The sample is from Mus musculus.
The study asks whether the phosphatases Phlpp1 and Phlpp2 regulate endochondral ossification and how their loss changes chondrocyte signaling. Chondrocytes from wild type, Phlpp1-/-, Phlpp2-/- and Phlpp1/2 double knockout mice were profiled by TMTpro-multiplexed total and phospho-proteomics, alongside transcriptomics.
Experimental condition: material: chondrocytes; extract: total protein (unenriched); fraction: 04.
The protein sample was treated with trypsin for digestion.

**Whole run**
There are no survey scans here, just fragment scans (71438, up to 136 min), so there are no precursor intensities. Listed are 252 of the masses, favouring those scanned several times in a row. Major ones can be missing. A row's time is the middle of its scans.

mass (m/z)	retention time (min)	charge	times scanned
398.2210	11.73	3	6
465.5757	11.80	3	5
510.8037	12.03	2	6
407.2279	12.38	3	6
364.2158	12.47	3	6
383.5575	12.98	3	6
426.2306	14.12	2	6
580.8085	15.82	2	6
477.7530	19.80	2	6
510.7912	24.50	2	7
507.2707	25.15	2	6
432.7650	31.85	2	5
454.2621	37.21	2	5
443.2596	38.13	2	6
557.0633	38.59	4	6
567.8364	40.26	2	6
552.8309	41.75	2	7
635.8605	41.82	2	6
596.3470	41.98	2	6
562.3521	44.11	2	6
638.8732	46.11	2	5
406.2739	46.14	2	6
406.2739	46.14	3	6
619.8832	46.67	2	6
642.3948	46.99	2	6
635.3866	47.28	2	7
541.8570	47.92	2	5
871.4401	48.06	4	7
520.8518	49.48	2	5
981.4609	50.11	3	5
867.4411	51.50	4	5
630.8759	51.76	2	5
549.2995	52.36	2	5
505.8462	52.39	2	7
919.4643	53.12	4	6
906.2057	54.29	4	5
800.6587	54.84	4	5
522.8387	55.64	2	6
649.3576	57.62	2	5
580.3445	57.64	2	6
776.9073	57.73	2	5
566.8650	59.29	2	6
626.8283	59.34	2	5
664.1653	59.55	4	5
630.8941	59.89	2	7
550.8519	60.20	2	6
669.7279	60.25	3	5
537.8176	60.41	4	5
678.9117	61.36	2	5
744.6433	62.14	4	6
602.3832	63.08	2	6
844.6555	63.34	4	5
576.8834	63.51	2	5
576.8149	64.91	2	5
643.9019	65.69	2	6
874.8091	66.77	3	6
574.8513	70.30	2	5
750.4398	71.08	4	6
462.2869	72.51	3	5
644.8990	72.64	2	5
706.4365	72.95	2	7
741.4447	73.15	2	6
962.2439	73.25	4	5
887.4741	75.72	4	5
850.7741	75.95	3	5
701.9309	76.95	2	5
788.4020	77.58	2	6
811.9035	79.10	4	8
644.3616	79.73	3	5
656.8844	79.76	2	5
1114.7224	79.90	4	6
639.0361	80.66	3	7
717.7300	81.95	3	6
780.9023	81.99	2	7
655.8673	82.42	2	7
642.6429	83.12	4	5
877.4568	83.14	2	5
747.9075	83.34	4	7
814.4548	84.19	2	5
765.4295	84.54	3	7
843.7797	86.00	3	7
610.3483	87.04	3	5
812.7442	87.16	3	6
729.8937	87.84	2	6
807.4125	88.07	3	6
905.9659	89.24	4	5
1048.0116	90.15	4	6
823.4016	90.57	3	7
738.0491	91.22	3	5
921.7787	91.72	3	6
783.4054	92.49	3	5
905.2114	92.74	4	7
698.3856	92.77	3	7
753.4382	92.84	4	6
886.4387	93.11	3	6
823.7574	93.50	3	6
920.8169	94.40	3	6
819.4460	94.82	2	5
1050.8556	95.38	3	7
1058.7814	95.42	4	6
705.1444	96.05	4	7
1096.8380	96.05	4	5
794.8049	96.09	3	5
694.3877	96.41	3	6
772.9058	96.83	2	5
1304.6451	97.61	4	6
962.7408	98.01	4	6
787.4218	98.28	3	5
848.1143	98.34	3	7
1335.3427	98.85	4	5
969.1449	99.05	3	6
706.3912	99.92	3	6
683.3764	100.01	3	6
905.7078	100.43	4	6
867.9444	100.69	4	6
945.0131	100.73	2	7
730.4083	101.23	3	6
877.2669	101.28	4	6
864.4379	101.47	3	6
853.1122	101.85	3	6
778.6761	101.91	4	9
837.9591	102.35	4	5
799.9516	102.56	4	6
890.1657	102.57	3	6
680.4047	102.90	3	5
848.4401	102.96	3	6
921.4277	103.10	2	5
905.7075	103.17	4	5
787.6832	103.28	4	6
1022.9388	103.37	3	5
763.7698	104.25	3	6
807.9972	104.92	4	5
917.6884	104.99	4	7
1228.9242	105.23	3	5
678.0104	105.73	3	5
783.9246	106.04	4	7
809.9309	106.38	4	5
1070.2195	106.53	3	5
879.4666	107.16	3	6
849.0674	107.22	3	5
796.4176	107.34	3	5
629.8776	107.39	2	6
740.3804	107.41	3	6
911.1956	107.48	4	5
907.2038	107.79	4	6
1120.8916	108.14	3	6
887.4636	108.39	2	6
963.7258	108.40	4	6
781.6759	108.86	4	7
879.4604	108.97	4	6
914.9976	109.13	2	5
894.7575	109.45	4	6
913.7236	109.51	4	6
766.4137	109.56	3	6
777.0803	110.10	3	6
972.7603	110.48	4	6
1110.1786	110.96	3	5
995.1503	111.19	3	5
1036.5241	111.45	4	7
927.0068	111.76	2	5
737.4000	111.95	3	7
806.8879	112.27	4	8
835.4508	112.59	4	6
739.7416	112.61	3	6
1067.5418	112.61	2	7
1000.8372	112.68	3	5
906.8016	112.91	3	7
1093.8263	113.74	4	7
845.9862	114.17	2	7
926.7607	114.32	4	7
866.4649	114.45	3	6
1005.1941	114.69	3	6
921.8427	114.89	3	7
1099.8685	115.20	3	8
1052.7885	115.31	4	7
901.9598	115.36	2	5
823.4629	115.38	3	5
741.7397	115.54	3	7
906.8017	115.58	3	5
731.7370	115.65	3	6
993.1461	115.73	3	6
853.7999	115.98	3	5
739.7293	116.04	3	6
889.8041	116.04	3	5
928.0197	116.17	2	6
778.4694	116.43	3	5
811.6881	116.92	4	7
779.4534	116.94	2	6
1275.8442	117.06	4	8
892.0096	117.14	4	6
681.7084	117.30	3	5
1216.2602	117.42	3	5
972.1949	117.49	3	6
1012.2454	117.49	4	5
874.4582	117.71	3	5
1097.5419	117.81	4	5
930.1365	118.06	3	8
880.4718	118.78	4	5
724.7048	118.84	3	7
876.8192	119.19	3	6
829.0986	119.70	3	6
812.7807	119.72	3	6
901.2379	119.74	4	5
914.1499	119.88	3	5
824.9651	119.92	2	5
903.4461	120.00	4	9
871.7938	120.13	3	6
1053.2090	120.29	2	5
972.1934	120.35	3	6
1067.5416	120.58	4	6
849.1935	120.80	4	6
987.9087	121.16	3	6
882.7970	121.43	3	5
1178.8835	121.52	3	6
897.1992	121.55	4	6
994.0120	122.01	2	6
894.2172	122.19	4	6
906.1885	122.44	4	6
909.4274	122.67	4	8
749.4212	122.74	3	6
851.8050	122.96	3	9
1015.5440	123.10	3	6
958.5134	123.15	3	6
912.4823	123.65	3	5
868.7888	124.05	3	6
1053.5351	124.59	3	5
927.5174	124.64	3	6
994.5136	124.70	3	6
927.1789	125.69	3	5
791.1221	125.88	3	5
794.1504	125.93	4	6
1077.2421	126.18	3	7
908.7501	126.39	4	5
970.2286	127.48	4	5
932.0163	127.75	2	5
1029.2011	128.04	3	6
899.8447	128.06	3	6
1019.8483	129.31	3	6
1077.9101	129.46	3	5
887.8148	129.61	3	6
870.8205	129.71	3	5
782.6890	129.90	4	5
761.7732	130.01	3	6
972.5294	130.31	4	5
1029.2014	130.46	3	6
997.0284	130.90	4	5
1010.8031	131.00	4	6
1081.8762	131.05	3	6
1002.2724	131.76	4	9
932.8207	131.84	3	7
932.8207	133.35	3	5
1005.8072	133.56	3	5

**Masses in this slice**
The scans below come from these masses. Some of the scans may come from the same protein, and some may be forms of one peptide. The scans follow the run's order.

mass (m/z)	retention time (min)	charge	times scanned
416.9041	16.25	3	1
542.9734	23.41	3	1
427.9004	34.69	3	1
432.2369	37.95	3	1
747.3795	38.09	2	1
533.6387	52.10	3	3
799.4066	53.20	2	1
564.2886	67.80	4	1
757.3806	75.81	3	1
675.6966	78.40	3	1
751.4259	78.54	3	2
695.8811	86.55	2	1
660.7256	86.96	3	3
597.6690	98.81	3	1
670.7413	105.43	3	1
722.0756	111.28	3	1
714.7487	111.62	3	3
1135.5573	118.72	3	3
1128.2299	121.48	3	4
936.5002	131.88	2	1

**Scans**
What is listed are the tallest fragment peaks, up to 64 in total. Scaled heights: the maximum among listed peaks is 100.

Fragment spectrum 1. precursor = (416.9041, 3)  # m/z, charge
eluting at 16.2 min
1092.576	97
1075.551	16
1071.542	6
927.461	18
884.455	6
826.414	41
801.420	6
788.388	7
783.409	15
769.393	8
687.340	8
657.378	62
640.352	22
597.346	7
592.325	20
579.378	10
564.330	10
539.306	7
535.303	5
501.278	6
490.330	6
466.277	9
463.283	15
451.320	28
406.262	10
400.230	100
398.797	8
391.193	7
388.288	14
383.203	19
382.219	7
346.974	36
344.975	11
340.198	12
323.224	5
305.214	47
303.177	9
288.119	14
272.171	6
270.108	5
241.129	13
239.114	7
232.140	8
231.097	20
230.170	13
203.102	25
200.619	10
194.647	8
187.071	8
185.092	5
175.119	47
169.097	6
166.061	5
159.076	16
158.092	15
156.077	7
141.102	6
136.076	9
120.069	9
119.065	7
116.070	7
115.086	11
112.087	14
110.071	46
Ion assignments:
Imm-R-17	112.087
y1-17	158.092
y1	175.119
y4^2	200.619
y2	232.140
internal-GET-18	270.108
internal-GET	288.119
y3	303.177
whole tag	305.214
y4-18	382.219
y4-17	383.203
y4	400.230
b1	406.262
b2	463.283
y5-17	539.306
a3	564.330
b3	592.325
y6-17	640.352
y6	657.378
y7-17	769.393
y8-17	826.414
Leading candidate: (tmtpro)-TGETRPAGR - 99%

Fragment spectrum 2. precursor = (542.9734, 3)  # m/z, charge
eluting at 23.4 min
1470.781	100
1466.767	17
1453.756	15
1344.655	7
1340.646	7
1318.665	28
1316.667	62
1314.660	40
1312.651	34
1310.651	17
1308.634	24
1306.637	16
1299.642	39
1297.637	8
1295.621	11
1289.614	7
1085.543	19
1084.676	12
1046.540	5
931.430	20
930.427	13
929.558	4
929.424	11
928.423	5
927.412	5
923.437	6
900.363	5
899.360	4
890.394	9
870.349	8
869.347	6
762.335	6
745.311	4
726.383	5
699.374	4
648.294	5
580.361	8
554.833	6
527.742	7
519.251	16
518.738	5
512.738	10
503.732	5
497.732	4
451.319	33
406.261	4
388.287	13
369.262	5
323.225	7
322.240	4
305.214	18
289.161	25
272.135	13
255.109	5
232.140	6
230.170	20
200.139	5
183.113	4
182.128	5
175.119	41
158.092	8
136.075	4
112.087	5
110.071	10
Ion assignments:
Imm-R-17	112.087
y1-17	158.092
y1	175.119
y2-17	272.135
y2	289.161
whole tag	305.214
b1^2	369.262
y4	519.251
b4^2	554.833
y5	648.294
y6-17	745.311
y6	762.335
y7	890.394
Leading candidate: (tmtpro)-K(tmtpro)QNETENR - 99%

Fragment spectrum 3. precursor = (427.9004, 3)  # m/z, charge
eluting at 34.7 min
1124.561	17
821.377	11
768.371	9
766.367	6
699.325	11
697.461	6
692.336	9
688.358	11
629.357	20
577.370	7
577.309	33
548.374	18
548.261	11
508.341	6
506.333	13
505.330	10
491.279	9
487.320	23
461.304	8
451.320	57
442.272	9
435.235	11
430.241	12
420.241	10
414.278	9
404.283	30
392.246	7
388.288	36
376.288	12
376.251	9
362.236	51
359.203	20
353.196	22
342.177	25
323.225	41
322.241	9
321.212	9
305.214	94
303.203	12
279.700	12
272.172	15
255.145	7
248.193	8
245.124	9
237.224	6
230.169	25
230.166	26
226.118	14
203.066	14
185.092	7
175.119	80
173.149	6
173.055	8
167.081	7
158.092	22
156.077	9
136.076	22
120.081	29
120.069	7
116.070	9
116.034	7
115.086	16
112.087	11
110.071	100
Ion assignments:
Imm-R-17	112.087
Imm-F	120.081
y1-17	158.092
y1	175.119
y2-17	245.124
whole tag	305.214
y3-17	342.177
b3^2	353.196
y3	359.203
y4	430.241
y5	577.309
b3-17	688.358
y6	692.336
y7	821.377
Leading candidate: (tmtpro)-REDFAPSR - 99%

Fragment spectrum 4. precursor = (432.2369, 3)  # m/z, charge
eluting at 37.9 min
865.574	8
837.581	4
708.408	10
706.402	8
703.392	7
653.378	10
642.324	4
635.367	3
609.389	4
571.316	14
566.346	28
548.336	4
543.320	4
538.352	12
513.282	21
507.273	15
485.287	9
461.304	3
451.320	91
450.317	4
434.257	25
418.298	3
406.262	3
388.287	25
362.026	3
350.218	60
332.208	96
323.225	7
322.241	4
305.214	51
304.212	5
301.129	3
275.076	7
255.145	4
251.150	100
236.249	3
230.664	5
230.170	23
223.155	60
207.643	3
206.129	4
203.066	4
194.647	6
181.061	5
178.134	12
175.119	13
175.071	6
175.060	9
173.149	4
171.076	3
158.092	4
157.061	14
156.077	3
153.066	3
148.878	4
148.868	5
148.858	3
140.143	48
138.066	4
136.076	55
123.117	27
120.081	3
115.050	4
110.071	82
Ion assignments:
Imm-H	110.071
Imm-Y	136.076
internal-SD-28	175.071
internal-SD	203.066
a2	223.155
b2	251.150
whole tag	305.214
b3-18	332.208
b3	350.218
y1	451.320
a4	485.287
b4	513.282
y2-18	548.336
y2	566.346
y3-18	635.367
b5	642.324
y3	653.378
Leading candidate: HLVYESDK(tmtpro) - 99%

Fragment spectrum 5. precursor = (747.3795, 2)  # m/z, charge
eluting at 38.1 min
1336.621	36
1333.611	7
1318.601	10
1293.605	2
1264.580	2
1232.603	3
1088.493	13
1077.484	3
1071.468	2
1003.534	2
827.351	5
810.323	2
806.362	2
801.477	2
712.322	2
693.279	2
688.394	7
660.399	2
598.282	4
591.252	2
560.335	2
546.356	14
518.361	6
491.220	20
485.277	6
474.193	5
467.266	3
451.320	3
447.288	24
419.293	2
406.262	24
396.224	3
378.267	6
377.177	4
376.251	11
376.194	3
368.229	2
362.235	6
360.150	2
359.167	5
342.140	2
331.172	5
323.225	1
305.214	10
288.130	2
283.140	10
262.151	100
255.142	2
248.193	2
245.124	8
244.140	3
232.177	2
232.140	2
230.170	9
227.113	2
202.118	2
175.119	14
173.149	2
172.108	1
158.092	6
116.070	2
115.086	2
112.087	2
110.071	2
Ion assignments:
Imm-R-17	112.087
y1-17	158.092
y1	175.119
y2-18	244.140
y2-17	245.124
y2	262.151
internal-PGQ	283.140
whole tag	305.214
y3-18	359.167
y3-17	360.150
y3	377.177
a1	378.267
internal-PGQL	396.224
b1	406.262
y4-17	474.193
y4	491.220
b3	560.335
internal-PGQLSD	598.282
a4	660.399
b4	688.394
y6	693.279
b5	801.477
y7	806.362
b7	1003.534
y10-17	1071.468
y10	1088.493
b9	1232.603
Leading candidate: (tmtpro)-TPGQLSDNN(deam)SR - 99%

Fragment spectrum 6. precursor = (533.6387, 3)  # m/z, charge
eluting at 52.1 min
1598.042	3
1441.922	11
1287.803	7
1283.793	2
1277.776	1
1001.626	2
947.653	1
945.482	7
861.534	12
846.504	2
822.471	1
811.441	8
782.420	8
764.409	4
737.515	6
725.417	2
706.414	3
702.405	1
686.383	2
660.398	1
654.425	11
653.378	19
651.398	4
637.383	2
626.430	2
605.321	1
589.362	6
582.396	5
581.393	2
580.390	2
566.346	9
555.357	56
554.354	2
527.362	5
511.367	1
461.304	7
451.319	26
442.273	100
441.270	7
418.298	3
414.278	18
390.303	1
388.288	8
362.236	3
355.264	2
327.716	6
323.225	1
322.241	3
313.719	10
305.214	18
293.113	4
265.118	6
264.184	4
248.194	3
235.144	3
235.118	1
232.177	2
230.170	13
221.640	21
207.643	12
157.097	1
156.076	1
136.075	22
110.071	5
Relative to scan 4, the neutral mass is about 304.21 Da heavier. Shared peaks include scan 4's y1, y2 and y3. Moved by the same mass: scan 4's b2 to 555.357, b3 to 654.425.
Ion assignments:
Imm-H	110.071
Imm-Y	136.075
b1^2	221.640
internal-YE-28	265.118
internal-YE	293.113
whole tag	305.214
b3^2	327.716
a1	414.278
b1	442.273
y1	451.319
a2	527.362
b2	555.357
y2	566.346
a3	626.430
y3	653.378
b3	654.425
y4-18	764.409
y4	782.420
y5	945.482
Leading candidate: (tmtpro)-HLVYESDK(tmtpro) - 99%

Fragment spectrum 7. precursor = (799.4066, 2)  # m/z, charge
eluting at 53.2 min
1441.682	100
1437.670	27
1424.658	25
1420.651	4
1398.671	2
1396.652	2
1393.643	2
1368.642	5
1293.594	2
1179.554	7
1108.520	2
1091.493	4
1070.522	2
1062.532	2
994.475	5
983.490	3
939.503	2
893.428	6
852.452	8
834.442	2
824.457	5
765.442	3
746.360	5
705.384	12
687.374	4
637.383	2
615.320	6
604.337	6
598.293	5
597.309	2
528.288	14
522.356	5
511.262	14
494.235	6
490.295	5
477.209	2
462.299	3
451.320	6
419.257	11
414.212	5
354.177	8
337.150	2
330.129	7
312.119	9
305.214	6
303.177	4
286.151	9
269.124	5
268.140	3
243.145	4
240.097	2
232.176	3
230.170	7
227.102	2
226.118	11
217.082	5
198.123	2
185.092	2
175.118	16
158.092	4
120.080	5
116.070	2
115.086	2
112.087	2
Ion assignments:
Imm-R-17	112.087
Imm-F	120.080
y1-17	158.092
y1	175.118
y2-17	286.151
y2	303.177
whole tag	305.214
internal-PQQ	354.177
y3-17	414.212
b1	419.257
a2	462.299
b2	490.295
y4-17	511.262
y4	528.288
y5-18	597.309
y5-17	598.293
b3	604.337
y5	615.320
b4-18	687.374
b4	705.384
y6	746.360
a5	824.457
b5-18	834.442
b5	852.452
y7	893.428
b6	983.490
y8	994.475
b7	1070.522
y9-17	1091.493
y9	1108.520
y10	1179.554
Leading candidate: (tmtpro)-NANTFMSPQQR - 99%

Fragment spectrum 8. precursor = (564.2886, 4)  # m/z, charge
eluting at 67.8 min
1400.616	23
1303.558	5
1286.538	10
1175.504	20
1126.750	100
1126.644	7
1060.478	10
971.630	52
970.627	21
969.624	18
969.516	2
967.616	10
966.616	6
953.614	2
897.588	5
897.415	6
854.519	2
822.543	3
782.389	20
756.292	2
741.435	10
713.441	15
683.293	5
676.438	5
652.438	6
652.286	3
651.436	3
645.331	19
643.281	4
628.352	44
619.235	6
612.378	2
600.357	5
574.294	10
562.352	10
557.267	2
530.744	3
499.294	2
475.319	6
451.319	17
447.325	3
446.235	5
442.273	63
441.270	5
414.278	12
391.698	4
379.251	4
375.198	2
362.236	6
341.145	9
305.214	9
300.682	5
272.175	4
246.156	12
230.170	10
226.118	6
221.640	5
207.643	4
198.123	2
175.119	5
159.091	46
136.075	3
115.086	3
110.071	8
Ion assignments:
Imm-H	110.071
Imm-Y	136.075
Imm-W	159.091
y1	175.119
internal-PQ-28	198.123
b1^2	221.640
internal-PQ	226.118
y2	246.156
whole tag	305.214
internal-PQD	341.145
y3	375.198
y7^2	391.698
a1	414.278
b1	442.273
y4	446.235
y9^2	530.744
y5-17	557.267
y5	574.294
a2	600.357
internal-PQDYD	619.235
b2	628.352
y11-18^2	643.281
y6	645.331
y11^2	652.286
a3	713.441
b3	741.435
internal-PQDYDH	756.292
y7	782.389
b4	854.519
y8	897.415
y9	1060.478
y10	1175.504
y11-17	1286.538
y11	1303.558
y12	1400.616
Leading candidate: (tmtpro)-HWILPQDYDHAQAEAR - 99%

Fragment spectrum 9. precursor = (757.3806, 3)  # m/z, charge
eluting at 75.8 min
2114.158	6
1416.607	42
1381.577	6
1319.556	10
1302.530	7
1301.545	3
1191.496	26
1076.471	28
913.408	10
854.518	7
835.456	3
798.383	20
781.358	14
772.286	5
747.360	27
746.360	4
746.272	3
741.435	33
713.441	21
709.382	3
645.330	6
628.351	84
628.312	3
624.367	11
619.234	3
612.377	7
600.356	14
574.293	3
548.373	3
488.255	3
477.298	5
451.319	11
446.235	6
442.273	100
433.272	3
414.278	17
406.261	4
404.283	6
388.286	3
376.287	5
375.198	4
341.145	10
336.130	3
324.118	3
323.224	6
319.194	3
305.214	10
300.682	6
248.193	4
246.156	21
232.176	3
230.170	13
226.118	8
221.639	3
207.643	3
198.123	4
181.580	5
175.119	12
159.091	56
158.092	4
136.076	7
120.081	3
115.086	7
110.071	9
Compared with scan 8, this peptide measures about 15.99 Da heavier. Shared peaks include scan 8's b3, b4, y1, y2, y3, y4, y5 and y6. Shifted by that mass: scan 8's y7 to 798.383, y8 to 913.408, y9 to 1076.471, y10 to 1191.496, y11 to 1319.556.
Ion assignments:
Imm-H	110.071
Imm-Y	136.076
y1-17	158.092
Imm-W	159.091
y1	175.119
internal-PQ-28	198.123
b1^2	221.639
internal-PQ	226.118
y2	246.156
whole tag	305.214
internal-PQD	341.145
y3	375.198
a1	414.278
b1	442.273
y4	446.235
y5	574.293
a2	600.356
internal-PQDYD	619.234
b2	628.351
y6	645.330
a3	713.441
b3	741.435
internal-PQDYDH(ox)	772.286
y7-17	781.358
y7	798.383
b4	854.518
y8	913.408
y9	1076.471
y10	1191.496
y11-18	1301.545
y11-17	1302.530
y11	1319.556
y12	1416.607
Leading candidate: (tmtpro)-HWILPQDYDH(ox)AQAEAR - 90%

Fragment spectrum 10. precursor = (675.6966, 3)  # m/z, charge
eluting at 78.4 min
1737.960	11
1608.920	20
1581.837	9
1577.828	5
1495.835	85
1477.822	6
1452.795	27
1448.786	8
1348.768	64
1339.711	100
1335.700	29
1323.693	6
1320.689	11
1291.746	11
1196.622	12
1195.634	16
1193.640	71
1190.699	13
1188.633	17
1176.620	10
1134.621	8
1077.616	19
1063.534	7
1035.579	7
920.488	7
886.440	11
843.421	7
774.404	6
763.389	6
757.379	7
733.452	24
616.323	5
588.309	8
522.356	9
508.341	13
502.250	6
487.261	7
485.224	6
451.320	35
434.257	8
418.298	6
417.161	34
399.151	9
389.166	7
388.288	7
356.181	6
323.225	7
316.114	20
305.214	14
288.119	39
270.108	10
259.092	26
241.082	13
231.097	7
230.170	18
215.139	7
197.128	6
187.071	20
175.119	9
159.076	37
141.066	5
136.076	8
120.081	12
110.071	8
Ion assignments:
Imm-F	120.081
b2-18	141.066
b2	159.076
internal-GE	187.071
internal-TI-18	197.128
internal-TI	215.139
internal-EE-28	231.097
internal-EE-18	241.082
internal-EE	259.092
b3-18	270.108
b3	288.119
whole tag	305.214
internal-GEE	316.114
a4	389.166
b4-18	399.151
b4	417.161
y1	451.320
y2	522.356
y4	733.452
y7	1077.616
y8	1190.699
y9	1291.746
y10	1348.768
y11-18	1477.822
y11	1495.835
y12	1608.920
y13	1737.960
Leading candidate: TGEEIFGTIGMRPNAK(tmtpro) - 99%

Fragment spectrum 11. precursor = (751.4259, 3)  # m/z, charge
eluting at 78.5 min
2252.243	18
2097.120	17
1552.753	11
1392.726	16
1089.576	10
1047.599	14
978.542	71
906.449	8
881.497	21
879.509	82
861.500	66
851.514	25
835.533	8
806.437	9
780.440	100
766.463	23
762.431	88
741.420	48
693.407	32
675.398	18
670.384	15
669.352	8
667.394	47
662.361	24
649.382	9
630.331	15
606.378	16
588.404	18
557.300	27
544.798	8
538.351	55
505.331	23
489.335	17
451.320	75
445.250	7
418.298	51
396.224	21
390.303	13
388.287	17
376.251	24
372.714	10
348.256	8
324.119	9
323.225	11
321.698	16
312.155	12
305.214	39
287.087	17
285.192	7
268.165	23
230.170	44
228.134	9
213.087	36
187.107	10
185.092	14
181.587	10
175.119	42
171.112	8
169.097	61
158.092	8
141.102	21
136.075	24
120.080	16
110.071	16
Ion assignments:
internal-PA-28	141.102
internal-PA	169.097
internal-AV	171.112
internal-PD-28	185.092
internal-SV	187.107
internal-PD	213.087
internal-VQ	228.134
internal-VPA	268.165
whole tag	305.214
internal-PDV	312.155
a1	390.303
internal-PAVQ	396.224
b1	418.298
y1	451.320
b2	505.331
y2	538.351
y7-18^2	544.798
b3	606.378
y3-18	649.382
y3	667.394
b4-18	675.398
b4	693.407
b5-18	762.431
y4	766.463
b5	780.440
a6	851.514
b6-18	861.500
b6	879.509
y5	881.497
y6	978.542
b8	1047.599
y7-17	1089.576
Leading candidate: (tmtpro)-LSTSSVPAVQPDVESK(tmtpro) - 99%

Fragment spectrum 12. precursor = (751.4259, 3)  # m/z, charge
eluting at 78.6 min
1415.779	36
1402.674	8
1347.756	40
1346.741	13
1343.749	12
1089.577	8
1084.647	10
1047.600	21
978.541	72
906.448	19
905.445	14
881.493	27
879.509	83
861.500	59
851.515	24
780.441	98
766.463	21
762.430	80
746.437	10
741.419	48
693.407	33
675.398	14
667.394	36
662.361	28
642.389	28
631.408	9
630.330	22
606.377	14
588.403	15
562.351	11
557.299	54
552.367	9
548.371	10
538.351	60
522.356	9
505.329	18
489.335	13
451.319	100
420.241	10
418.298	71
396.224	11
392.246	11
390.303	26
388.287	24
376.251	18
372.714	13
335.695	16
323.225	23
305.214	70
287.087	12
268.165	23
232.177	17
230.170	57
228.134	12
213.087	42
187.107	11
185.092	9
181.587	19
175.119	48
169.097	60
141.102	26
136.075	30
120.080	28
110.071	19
The same precursor as scan 11 and at about the same time. Shared peaks include that scan's b6, b8, y1, y2, y3, y4, y5 and y6.
Ion assignments:
internal-PA-28	141.102
internal-PA	169.097
internal-PD-28	185.092
internal-SV	187.107
internal-PD	213.087
internal-VQ	228.134
internal-VPA	268.165
whole tag	305.214
a1	390.303
internal-PAVQ	396.224
b1	418.298
y1	451.319
b2	505.329
y2	538.351
b3	606.377
y3	667.394
b4-18	675.398
b4	693.407
b5-18	762.430
y4	766.463
b5	780.441
a6	851.515
b6-18	861.500
b6	879.509
y5	881.493
y6	978.541
b8	1047.600
y7-17	1089.577
Leading candidate: (tmtpro)-LSTSSVPAVQPDVESK(tmtpro) - 99%

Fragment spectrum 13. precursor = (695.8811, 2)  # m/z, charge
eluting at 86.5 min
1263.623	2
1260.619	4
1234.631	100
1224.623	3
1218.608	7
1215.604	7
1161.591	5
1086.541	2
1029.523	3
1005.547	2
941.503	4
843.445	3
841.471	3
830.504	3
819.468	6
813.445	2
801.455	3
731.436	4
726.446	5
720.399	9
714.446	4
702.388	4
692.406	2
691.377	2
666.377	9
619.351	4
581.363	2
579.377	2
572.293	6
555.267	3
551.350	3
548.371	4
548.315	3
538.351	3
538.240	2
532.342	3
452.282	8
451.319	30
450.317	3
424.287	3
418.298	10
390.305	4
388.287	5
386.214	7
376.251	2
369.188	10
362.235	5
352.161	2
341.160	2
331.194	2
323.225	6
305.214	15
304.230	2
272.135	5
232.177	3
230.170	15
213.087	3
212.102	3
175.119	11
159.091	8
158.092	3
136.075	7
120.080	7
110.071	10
Ion assignments:
y1-17	158.092
Imm-W	159.091
y1	175.119
y2-17	272.135
whole tag	305.214
b1	362.235
y3-17	369.188
y3	386.214
b2	548.315
y4-17	555.267
y4	572.293
b3	619.351
a4	692.406
b4-18	702.388
b4	720.399
b5-18	801.455
b5	819.468
y7	843.445
b6	1005.547
y8	1029.523
Leading candidate: (tmtpro)-GWATVWPNR - 99%

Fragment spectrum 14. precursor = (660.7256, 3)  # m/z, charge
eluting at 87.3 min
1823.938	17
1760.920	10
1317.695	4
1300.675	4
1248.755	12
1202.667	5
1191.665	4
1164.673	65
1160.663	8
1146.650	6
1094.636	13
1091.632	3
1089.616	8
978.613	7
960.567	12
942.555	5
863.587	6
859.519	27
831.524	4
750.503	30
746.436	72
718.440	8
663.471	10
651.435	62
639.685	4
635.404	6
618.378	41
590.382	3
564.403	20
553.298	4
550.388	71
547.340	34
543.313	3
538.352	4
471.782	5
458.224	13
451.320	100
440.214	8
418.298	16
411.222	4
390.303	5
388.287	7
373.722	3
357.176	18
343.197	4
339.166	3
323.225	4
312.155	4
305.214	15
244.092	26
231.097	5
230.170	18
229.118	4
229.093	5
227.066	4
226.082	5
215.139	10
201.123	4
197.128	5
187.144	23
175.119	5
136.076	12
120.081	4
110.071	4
Ion assignments:
internal-LT-28	187.144
internal-LT-18	197.128
internal-LT	215.139
internal-EN-18	226.082
internal-NN	229.093
internal-TE	231.097
internal-EN	244.092
whole tag	305.214
internal-QLT	343.197
a1	390.303
b1	418.298
y1	451.320
internal-LTEN	458.224
b2	547.340
y2	550.388
a3	590.382
b3	618.378
y3	663.471
a4	718.440
b4	746.436
a5	831.524
b5	859.519
b6-18	942.555
b6	960.567
b7	1089.616
b9-17	1300.675
b9	1317.695
Leading candidate: (tmtpro)-LEAQLTENNIVK(tmtpro) - 99%

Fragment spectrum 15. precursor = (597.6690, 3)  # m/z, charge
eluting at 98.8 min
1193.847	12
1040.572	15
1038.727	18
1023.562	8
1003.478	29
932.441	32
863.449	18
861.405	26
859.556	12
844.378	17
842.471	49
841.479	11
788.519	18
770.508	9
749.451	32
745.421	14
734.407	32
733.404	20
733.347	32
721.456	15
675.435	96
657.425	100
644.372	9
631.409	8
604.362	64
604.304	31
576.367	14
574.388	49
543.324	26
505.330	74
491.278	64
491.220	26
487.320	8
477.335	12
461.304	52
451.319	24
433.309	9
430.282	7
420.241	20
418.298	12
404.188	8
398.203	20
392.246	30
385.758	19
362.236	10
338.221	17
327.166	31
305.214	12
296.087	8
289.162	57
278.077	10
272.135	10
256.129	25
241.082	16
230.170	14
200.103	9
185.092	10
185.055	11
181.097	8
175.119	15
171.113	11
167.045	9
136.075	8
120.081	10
Ion assignments:
y1	175.119
internal-AQ	200.103
y2-17	272.135
y2	289.162
whole tag	305.214
b1	362.236
y3	404.188
a2	433.309
b2	461.304
y4	491.220
b3	574.388
y5	604.304
b4-18	657.425
b4	675.435
y6	733.347
b5-18	770.508
b5	788.519
y7-17	844.378
b6	859.556
y7	861.405
y8	932.441
y9	1003.478
Leading candidate: (tmtpro)-GVITIAAQELSDNR - 99%

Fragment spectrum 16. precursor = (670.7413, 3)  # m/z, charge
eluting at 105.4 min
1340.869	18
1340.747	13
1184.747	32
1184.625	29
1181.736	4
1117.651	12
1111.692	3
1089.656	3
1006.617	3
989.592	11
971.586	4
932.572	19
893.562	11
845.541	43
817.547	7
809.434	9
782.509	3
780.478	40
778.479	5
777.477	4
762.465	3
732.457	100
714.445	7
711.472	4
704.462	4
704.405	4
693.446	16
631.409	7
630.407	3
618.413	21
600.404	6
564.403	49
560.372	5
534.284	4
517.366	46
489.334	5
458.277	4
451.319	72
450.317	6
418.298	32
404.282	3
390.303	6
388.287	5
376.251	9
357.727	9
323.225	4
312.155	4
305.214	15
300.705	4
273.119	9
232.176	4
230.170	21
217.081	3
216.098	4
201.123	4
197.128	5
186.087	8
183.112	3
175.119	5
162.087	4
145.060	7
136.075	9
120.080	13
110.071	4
Ion assignments:
internal-SG	145.060
internal-VT-18	183.112
internal-GQ	186.087
internal-VT	201.123
internal-TN	216.098
internal-SE	217.081
internal-SGQ	273.119
whole tag	305.214
a1	390.303
b1	418.298
y1	451.319
b2	517.366
y2	564.403
b3-18	600.404
b3	618.413
y3	693.446
a4	704.462
b4-18	714.445
b4	732.457
y4-18	762.465
y4	780.478
a5	817.547
b5	845.541
y5	893.562
b6	932.572
b7-18	971.586
b7	989.592
a8	1089.656
b8	1117.651
Leading candidate: (tmtpro)-LVTNLSGQLSELK(tmtpro) - 99%
Further peaks fit a co-eluting peptide: (tmtpro)-ALAAFLK(tmtpro) (2+, m/z 671.44): b2 489.334, b3 560.372, b4 631.409, y3 711.472, b5 778.479, y4 782.509

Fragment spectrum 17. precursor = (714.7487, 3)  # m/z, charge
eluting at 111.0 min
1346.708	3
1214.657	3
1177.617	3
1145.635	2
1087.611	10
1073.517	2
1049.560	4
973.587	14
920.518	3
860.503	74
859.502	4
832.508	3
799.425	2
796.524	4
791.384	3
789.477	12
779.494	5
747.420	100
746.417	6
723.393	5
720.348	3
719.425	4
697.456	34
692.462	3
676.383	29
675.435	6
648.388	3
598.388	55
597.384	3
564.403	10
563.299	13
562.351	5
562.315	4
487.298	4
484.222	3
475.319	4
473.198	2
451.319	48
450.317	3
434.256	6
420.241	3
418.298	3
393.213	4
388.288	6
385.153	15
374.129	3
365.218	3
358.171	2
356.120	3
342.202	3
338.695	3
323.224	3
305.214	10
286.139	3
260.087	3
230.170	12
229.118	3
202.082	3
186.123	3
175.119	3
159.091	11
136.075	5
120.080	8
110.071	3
Ion assignments:
Imm-F	120.080
internal-SN	202.082
internal-LD	229.118
internal-DGS	260.087
internal-LDG	286.139
whole tag	305.214
internal-LLD	342.202
internal-GSNV	358.171
internal-DGSN	374.129
b1	434.256
y1	451.319
b2	563.299
y2	598.388
a3	648.388
b3	676.383
y3	697.456
a4	719.425
b4	747.420
y4-17	779.494
y4	796.524
a5	832.508
b5	860.503
b6	973.587
b8	1145.635
b9-18	1214.657
b10	1346.708
Leading candidate: (tmtpro)-EELALLDGSNVVFK(tmtpro) - 99%
Further peaks fit a co-eluting peptide: (tmtpro)-GISLNMEQWSQLK(tmtpro) (3+, m/z 714.73): b2 475.319, b3 562.351, y2 564.403, b4 675.435, y3 692.462, b5 789.477, b6 920.518, b7 1049.560, b8 1177.617

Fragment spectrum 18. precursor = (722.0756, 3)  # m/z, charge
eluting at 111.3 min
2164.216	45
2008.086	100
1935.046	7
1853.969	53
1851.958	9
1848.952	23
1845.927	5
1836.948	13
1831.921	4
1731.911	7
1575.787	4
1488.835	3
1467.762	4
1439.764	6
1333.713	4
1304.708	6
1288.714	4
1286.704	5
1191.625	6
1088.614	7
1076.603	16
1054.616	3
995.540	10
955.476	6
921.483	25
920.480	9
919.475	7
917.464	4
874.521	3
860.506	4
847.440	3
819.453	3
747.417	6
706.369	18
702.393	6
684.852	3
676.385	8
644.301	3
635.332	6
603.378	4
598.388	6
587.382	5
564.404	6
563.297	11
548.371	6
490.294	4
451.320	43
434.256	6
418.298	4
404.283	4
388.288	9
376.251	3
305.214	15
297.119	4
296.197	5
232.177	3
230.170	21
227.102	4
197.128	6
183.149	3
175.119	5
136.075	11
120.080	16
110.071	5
Against scan 17, this peptide measures about 21.98 Da heavier. The peaks in common include scan 17's b1, b2, b3, b4, b5, y1 and y2.
Ion assignments:
Imm-F	120.080
whole tag	305.214
b1	434.256
y1	451.320
y6-18^2	490.294
b2	563.297
y2	598.388
b3	676.385
b4	747.417
b5	860.506
y7	1054.616
y8	1191.625
y9-18	1286.704
y9	1304.708
a11	1439.764
b11	1467.762
y11	1488.835
parent	2164.216
Leading candidate: (tmtpro)-EELALLDGSNVVFK(tmtpro) with a sodium ion in place of a proton (+21.982 Da); the site is not settled - 90%

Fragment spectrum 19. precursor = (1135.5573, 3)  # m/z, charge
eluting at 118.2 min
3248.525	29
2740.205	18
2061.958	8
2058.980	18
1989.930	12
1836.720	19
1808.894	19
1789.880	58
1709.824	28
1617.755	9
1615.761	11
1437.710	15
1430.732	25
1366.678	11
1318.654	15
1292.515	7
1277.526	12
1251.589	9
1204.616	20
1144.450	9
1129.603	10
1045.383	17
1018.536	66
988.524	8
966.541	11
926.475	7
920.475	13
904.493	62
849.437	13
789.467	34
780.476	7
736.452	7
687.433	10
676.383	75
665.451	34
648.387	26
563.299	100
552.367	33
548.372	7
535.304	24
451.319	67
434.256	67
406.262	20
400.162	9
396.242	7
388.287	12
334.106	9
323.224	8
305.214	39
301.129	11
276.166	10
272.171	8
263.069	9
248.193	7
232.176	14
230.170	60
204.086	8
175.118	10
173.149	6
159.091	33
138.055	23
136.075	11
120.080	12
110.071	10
Ion assignments:
Imm-F	120.080
Imm-Y	136.075
Imm-W	159.091
internal-NW	301.129
whole tag	305.214
a1	406.262
b1	434.256
y1	451.319
a2	535.304
y2	552.367
b2	563.299
a3	648.387
y3	665.451
b3	676.383
y4	780.476
b4	789.467
b5	904.493
y6	988.524
b6	1018.536
b7	1204.616
b8	1318.654
y9	1366.678
y10	1437.710
y13	1709.824
y14	1808.894
b21	2740.205
Leading candidate: (tmtpro)-EEILDNWNMFVGSQATNYGEDLTK(tmtpro) with a sodium ion in place of a proton (+21.982 Da); the site is not settled - 90%

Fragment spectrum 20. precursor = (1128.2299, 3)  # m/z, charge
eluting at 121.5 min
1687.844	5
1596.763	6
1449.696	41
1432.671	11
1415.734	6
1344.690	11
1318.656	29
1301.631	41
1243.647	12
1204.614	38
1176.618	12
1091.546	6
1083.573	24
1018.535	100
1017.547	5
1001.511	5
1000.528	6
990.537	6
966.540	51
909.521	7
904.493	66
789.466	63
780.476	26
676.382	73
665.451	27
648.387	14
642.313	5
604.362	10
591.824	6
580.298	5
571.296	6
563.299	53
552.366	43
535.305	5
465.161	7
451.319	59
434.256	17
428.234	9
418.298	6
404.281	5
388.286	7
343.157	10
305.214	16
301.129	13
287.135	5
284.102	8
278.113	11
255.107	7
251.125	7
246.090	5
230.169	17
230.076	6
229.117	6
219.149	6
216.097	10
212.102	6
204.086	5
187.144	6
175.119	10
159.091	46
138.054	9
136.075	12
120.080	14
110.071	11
Relative to scan 19, the neutral mass is about 21.98 Da lighter. Recurring here: scan 19's b5, b6, b7, b8, y1, y2, y3 and y4. Shifted by that mass: scan 19's y6 to 966.540, y9 to 1344.690, y10 to 1415.734, y13 to 1687.844.
Ion assignments:
Imm-F	120.080
Imm-Y	136.075
Imm-W	159.091
internal-SQ	216.097
internal-LD	229.117
internal-DN	230.076
internal-NM	246.090
internal-NY	278.113
internal-SQA	287.135
internal-NW	301.129
whole tag	305.214
b1	434.256
y1	451.319
internal-YGED	465.161
a2	535.305
y2	552.366
b2	563.299
a3	648.387
y3	665.451
b3	676.382
y4	780.476
b4	789.466
b5	904.493
y5	909.521
y6	966.540
a6	990.537
b6-18	1000.528
b6-17	1001.511
b6	1018.535
a7	1176.618
b7	1204.614
y8	1243.647
b8-17	1301.631
b8	1318.656
y9	1344.690
y10	1415.734
b9-17	1432.671
b9	1449.696
b10	1596.763
y13	1687.844
Leading candidate: (tmtpro)-EEILDNWNMFVGSQATNYGEDLTK(tmtpro) - 99%

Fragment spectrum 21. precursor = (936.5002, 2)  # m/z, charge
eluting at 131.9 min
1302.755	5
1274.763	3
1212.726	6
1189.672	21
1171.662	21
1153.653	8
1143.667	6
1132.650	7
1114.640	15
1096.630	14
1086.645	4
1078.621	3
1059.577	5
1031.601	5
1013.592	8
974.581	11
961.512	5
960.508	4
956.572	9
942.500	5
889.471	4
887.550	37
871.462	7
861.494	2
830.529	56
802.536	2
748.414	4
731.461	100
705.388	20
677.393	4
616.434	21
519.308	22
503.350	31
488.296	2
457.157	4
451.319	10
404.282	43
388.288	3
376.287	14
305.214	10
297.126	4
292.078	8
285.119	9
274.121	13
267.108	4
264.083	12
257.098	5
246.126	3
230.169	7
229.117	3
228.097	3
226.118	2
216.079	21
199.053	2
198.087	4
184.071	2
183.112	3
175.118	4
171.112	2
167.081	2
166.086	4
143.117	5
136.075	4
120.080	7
Ion assignments:
Imm-F	120.080
internal-GI-28	143.117
y1	166.086
internal-GI	171.112
internal-LD	229.117
internal-LC(cam)-28	246.126
internal-C(cam)M-28	264.083
internal-LC(cam)	274.121
internal-C(cam)M	292.078
y2	297.126
whole tag	305.214
a1	376.287
b1	404.282
y3	457.157
b2	503.350
b3	616.434
b4	731.461
a5	802.536
b5	830.529
b6	887.550
b7-18	956.572
b7	974.581
b8-18	1013.592
b8	1031.601
b9-18	1114.640
b9	1132.650
b10-18	1171.662
b10	1189.672
a11	1274.763
b11	1302.755
Leading candidate: (tmtpro)-VVLDVGSGTGILC(cam)MF - 99%

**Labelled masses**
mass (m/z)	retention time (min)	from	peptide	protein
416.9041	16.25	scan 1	(tmtpro)-TGETRPAGR	Znf428
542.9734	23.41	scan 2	(tmtpro)-K(tmtpro)QNETENR	Itpr1
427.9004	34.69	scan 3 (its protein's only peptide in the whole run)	(tmtpro)-REDFAPSR	Tiam1 (rests on one peptide)
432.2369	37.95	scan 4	HLVYESDK(tmtpro)	Rcn1
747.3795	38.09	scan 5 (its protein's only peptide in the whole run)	(tmtpro)-TPGQLSDNN(deam)SR	Vps26b (rests on one peptide)
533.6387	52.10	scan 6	(tmtpro)-HLVYESDK(tmtpro)	Rcn1
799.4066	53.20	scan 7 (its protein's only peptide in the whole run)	(tmtpro)-NANTFMSPQQR	Mgp (rests on one peptide)
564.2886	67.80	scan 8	(tmtpro)-HWILPQDYDHAQAEAR	Rcn1
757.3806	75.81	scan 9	(tmtpro)-HWILPQDYDH(ox)AQAEAR	Rcn1
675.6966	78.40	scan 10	TGEEIFGTIGMRPNAK(tmtpro)	Prmt1
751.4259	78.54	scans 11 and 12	(tmtpro)-LSTSSVPAVQPDVESK(tmtpro)	Mrpl18
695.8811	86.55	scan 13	(tmtpro)-GWATVWPNR	Mrpl18
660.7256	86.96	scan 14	(tmtpro)-LEAQLTENNIVK(tmtpro)	Pfdn6
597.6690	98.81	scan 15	(tmtpro)-GVITIAAQELSDNR	Cpne2
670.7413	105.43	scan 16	(tmtpro)-LVTNLSGQLSELK(tmtpro)	Itpr1
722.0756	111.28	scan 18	(tmtpro)-EELALLDGSNVVFK(tmtpro) with a sodium ion in place of a proton (+21.982 Da); the site is not settled	Pfdn6
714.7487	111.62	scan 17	(tmtpro)-EELALLDGSNVVFK(tmtpro)	Pfdn6
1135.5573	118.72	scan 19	(tmtpro)-EEILDNWNMFVGSQATNYGEDLTK(tmtpro) plus a sodium ion in place of a proton (+21.982 Da), site not determined	Rcn1
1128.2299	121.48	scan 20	(tmtpro)-EEILDNWNMFVGSQATNYGEDLTK(tmtpro)	Rcn1
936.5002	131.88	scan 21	(tmtpro)-VVLDVGSGTGILC(cam)MF	Prmt1

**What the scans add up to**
- Scans 2 and 16: 2 peptides of Inositol 1,4,5-trisphosphate-gated calcium channel ITPR1 (Itpr1, P11881). These scans cover residues 101-108 and 2707-2719 of its 2749 residues.
- Scans 4, 6, 8, 9, 19 and 20: 3 peptides of Reticulocalbin-1 (Rcn1, Q05186). These scans cover residues 265-288 and 297-320 of its 325 residues.
- Scans 10 and 21: 2 peptides of Protein arginine N-methyltransferase 1 (Prmt1, Q9JIF0). These scans cover residues 91-105 and 327-342 of its 371 residues.
- Scans 11, 12 and 13: 2 peptides of Large ribosomal subunit protein uL18m (Mrpl18, Q9CQL5). These scans cover residues 24-39 and 67-75 of its 180 residues.
- Scans 14, 17 and 18: 2 peptides of Prefoldin subunit 6 (Pfdn6, Q03958). These scans cover residues 33-58 of its 127 residues.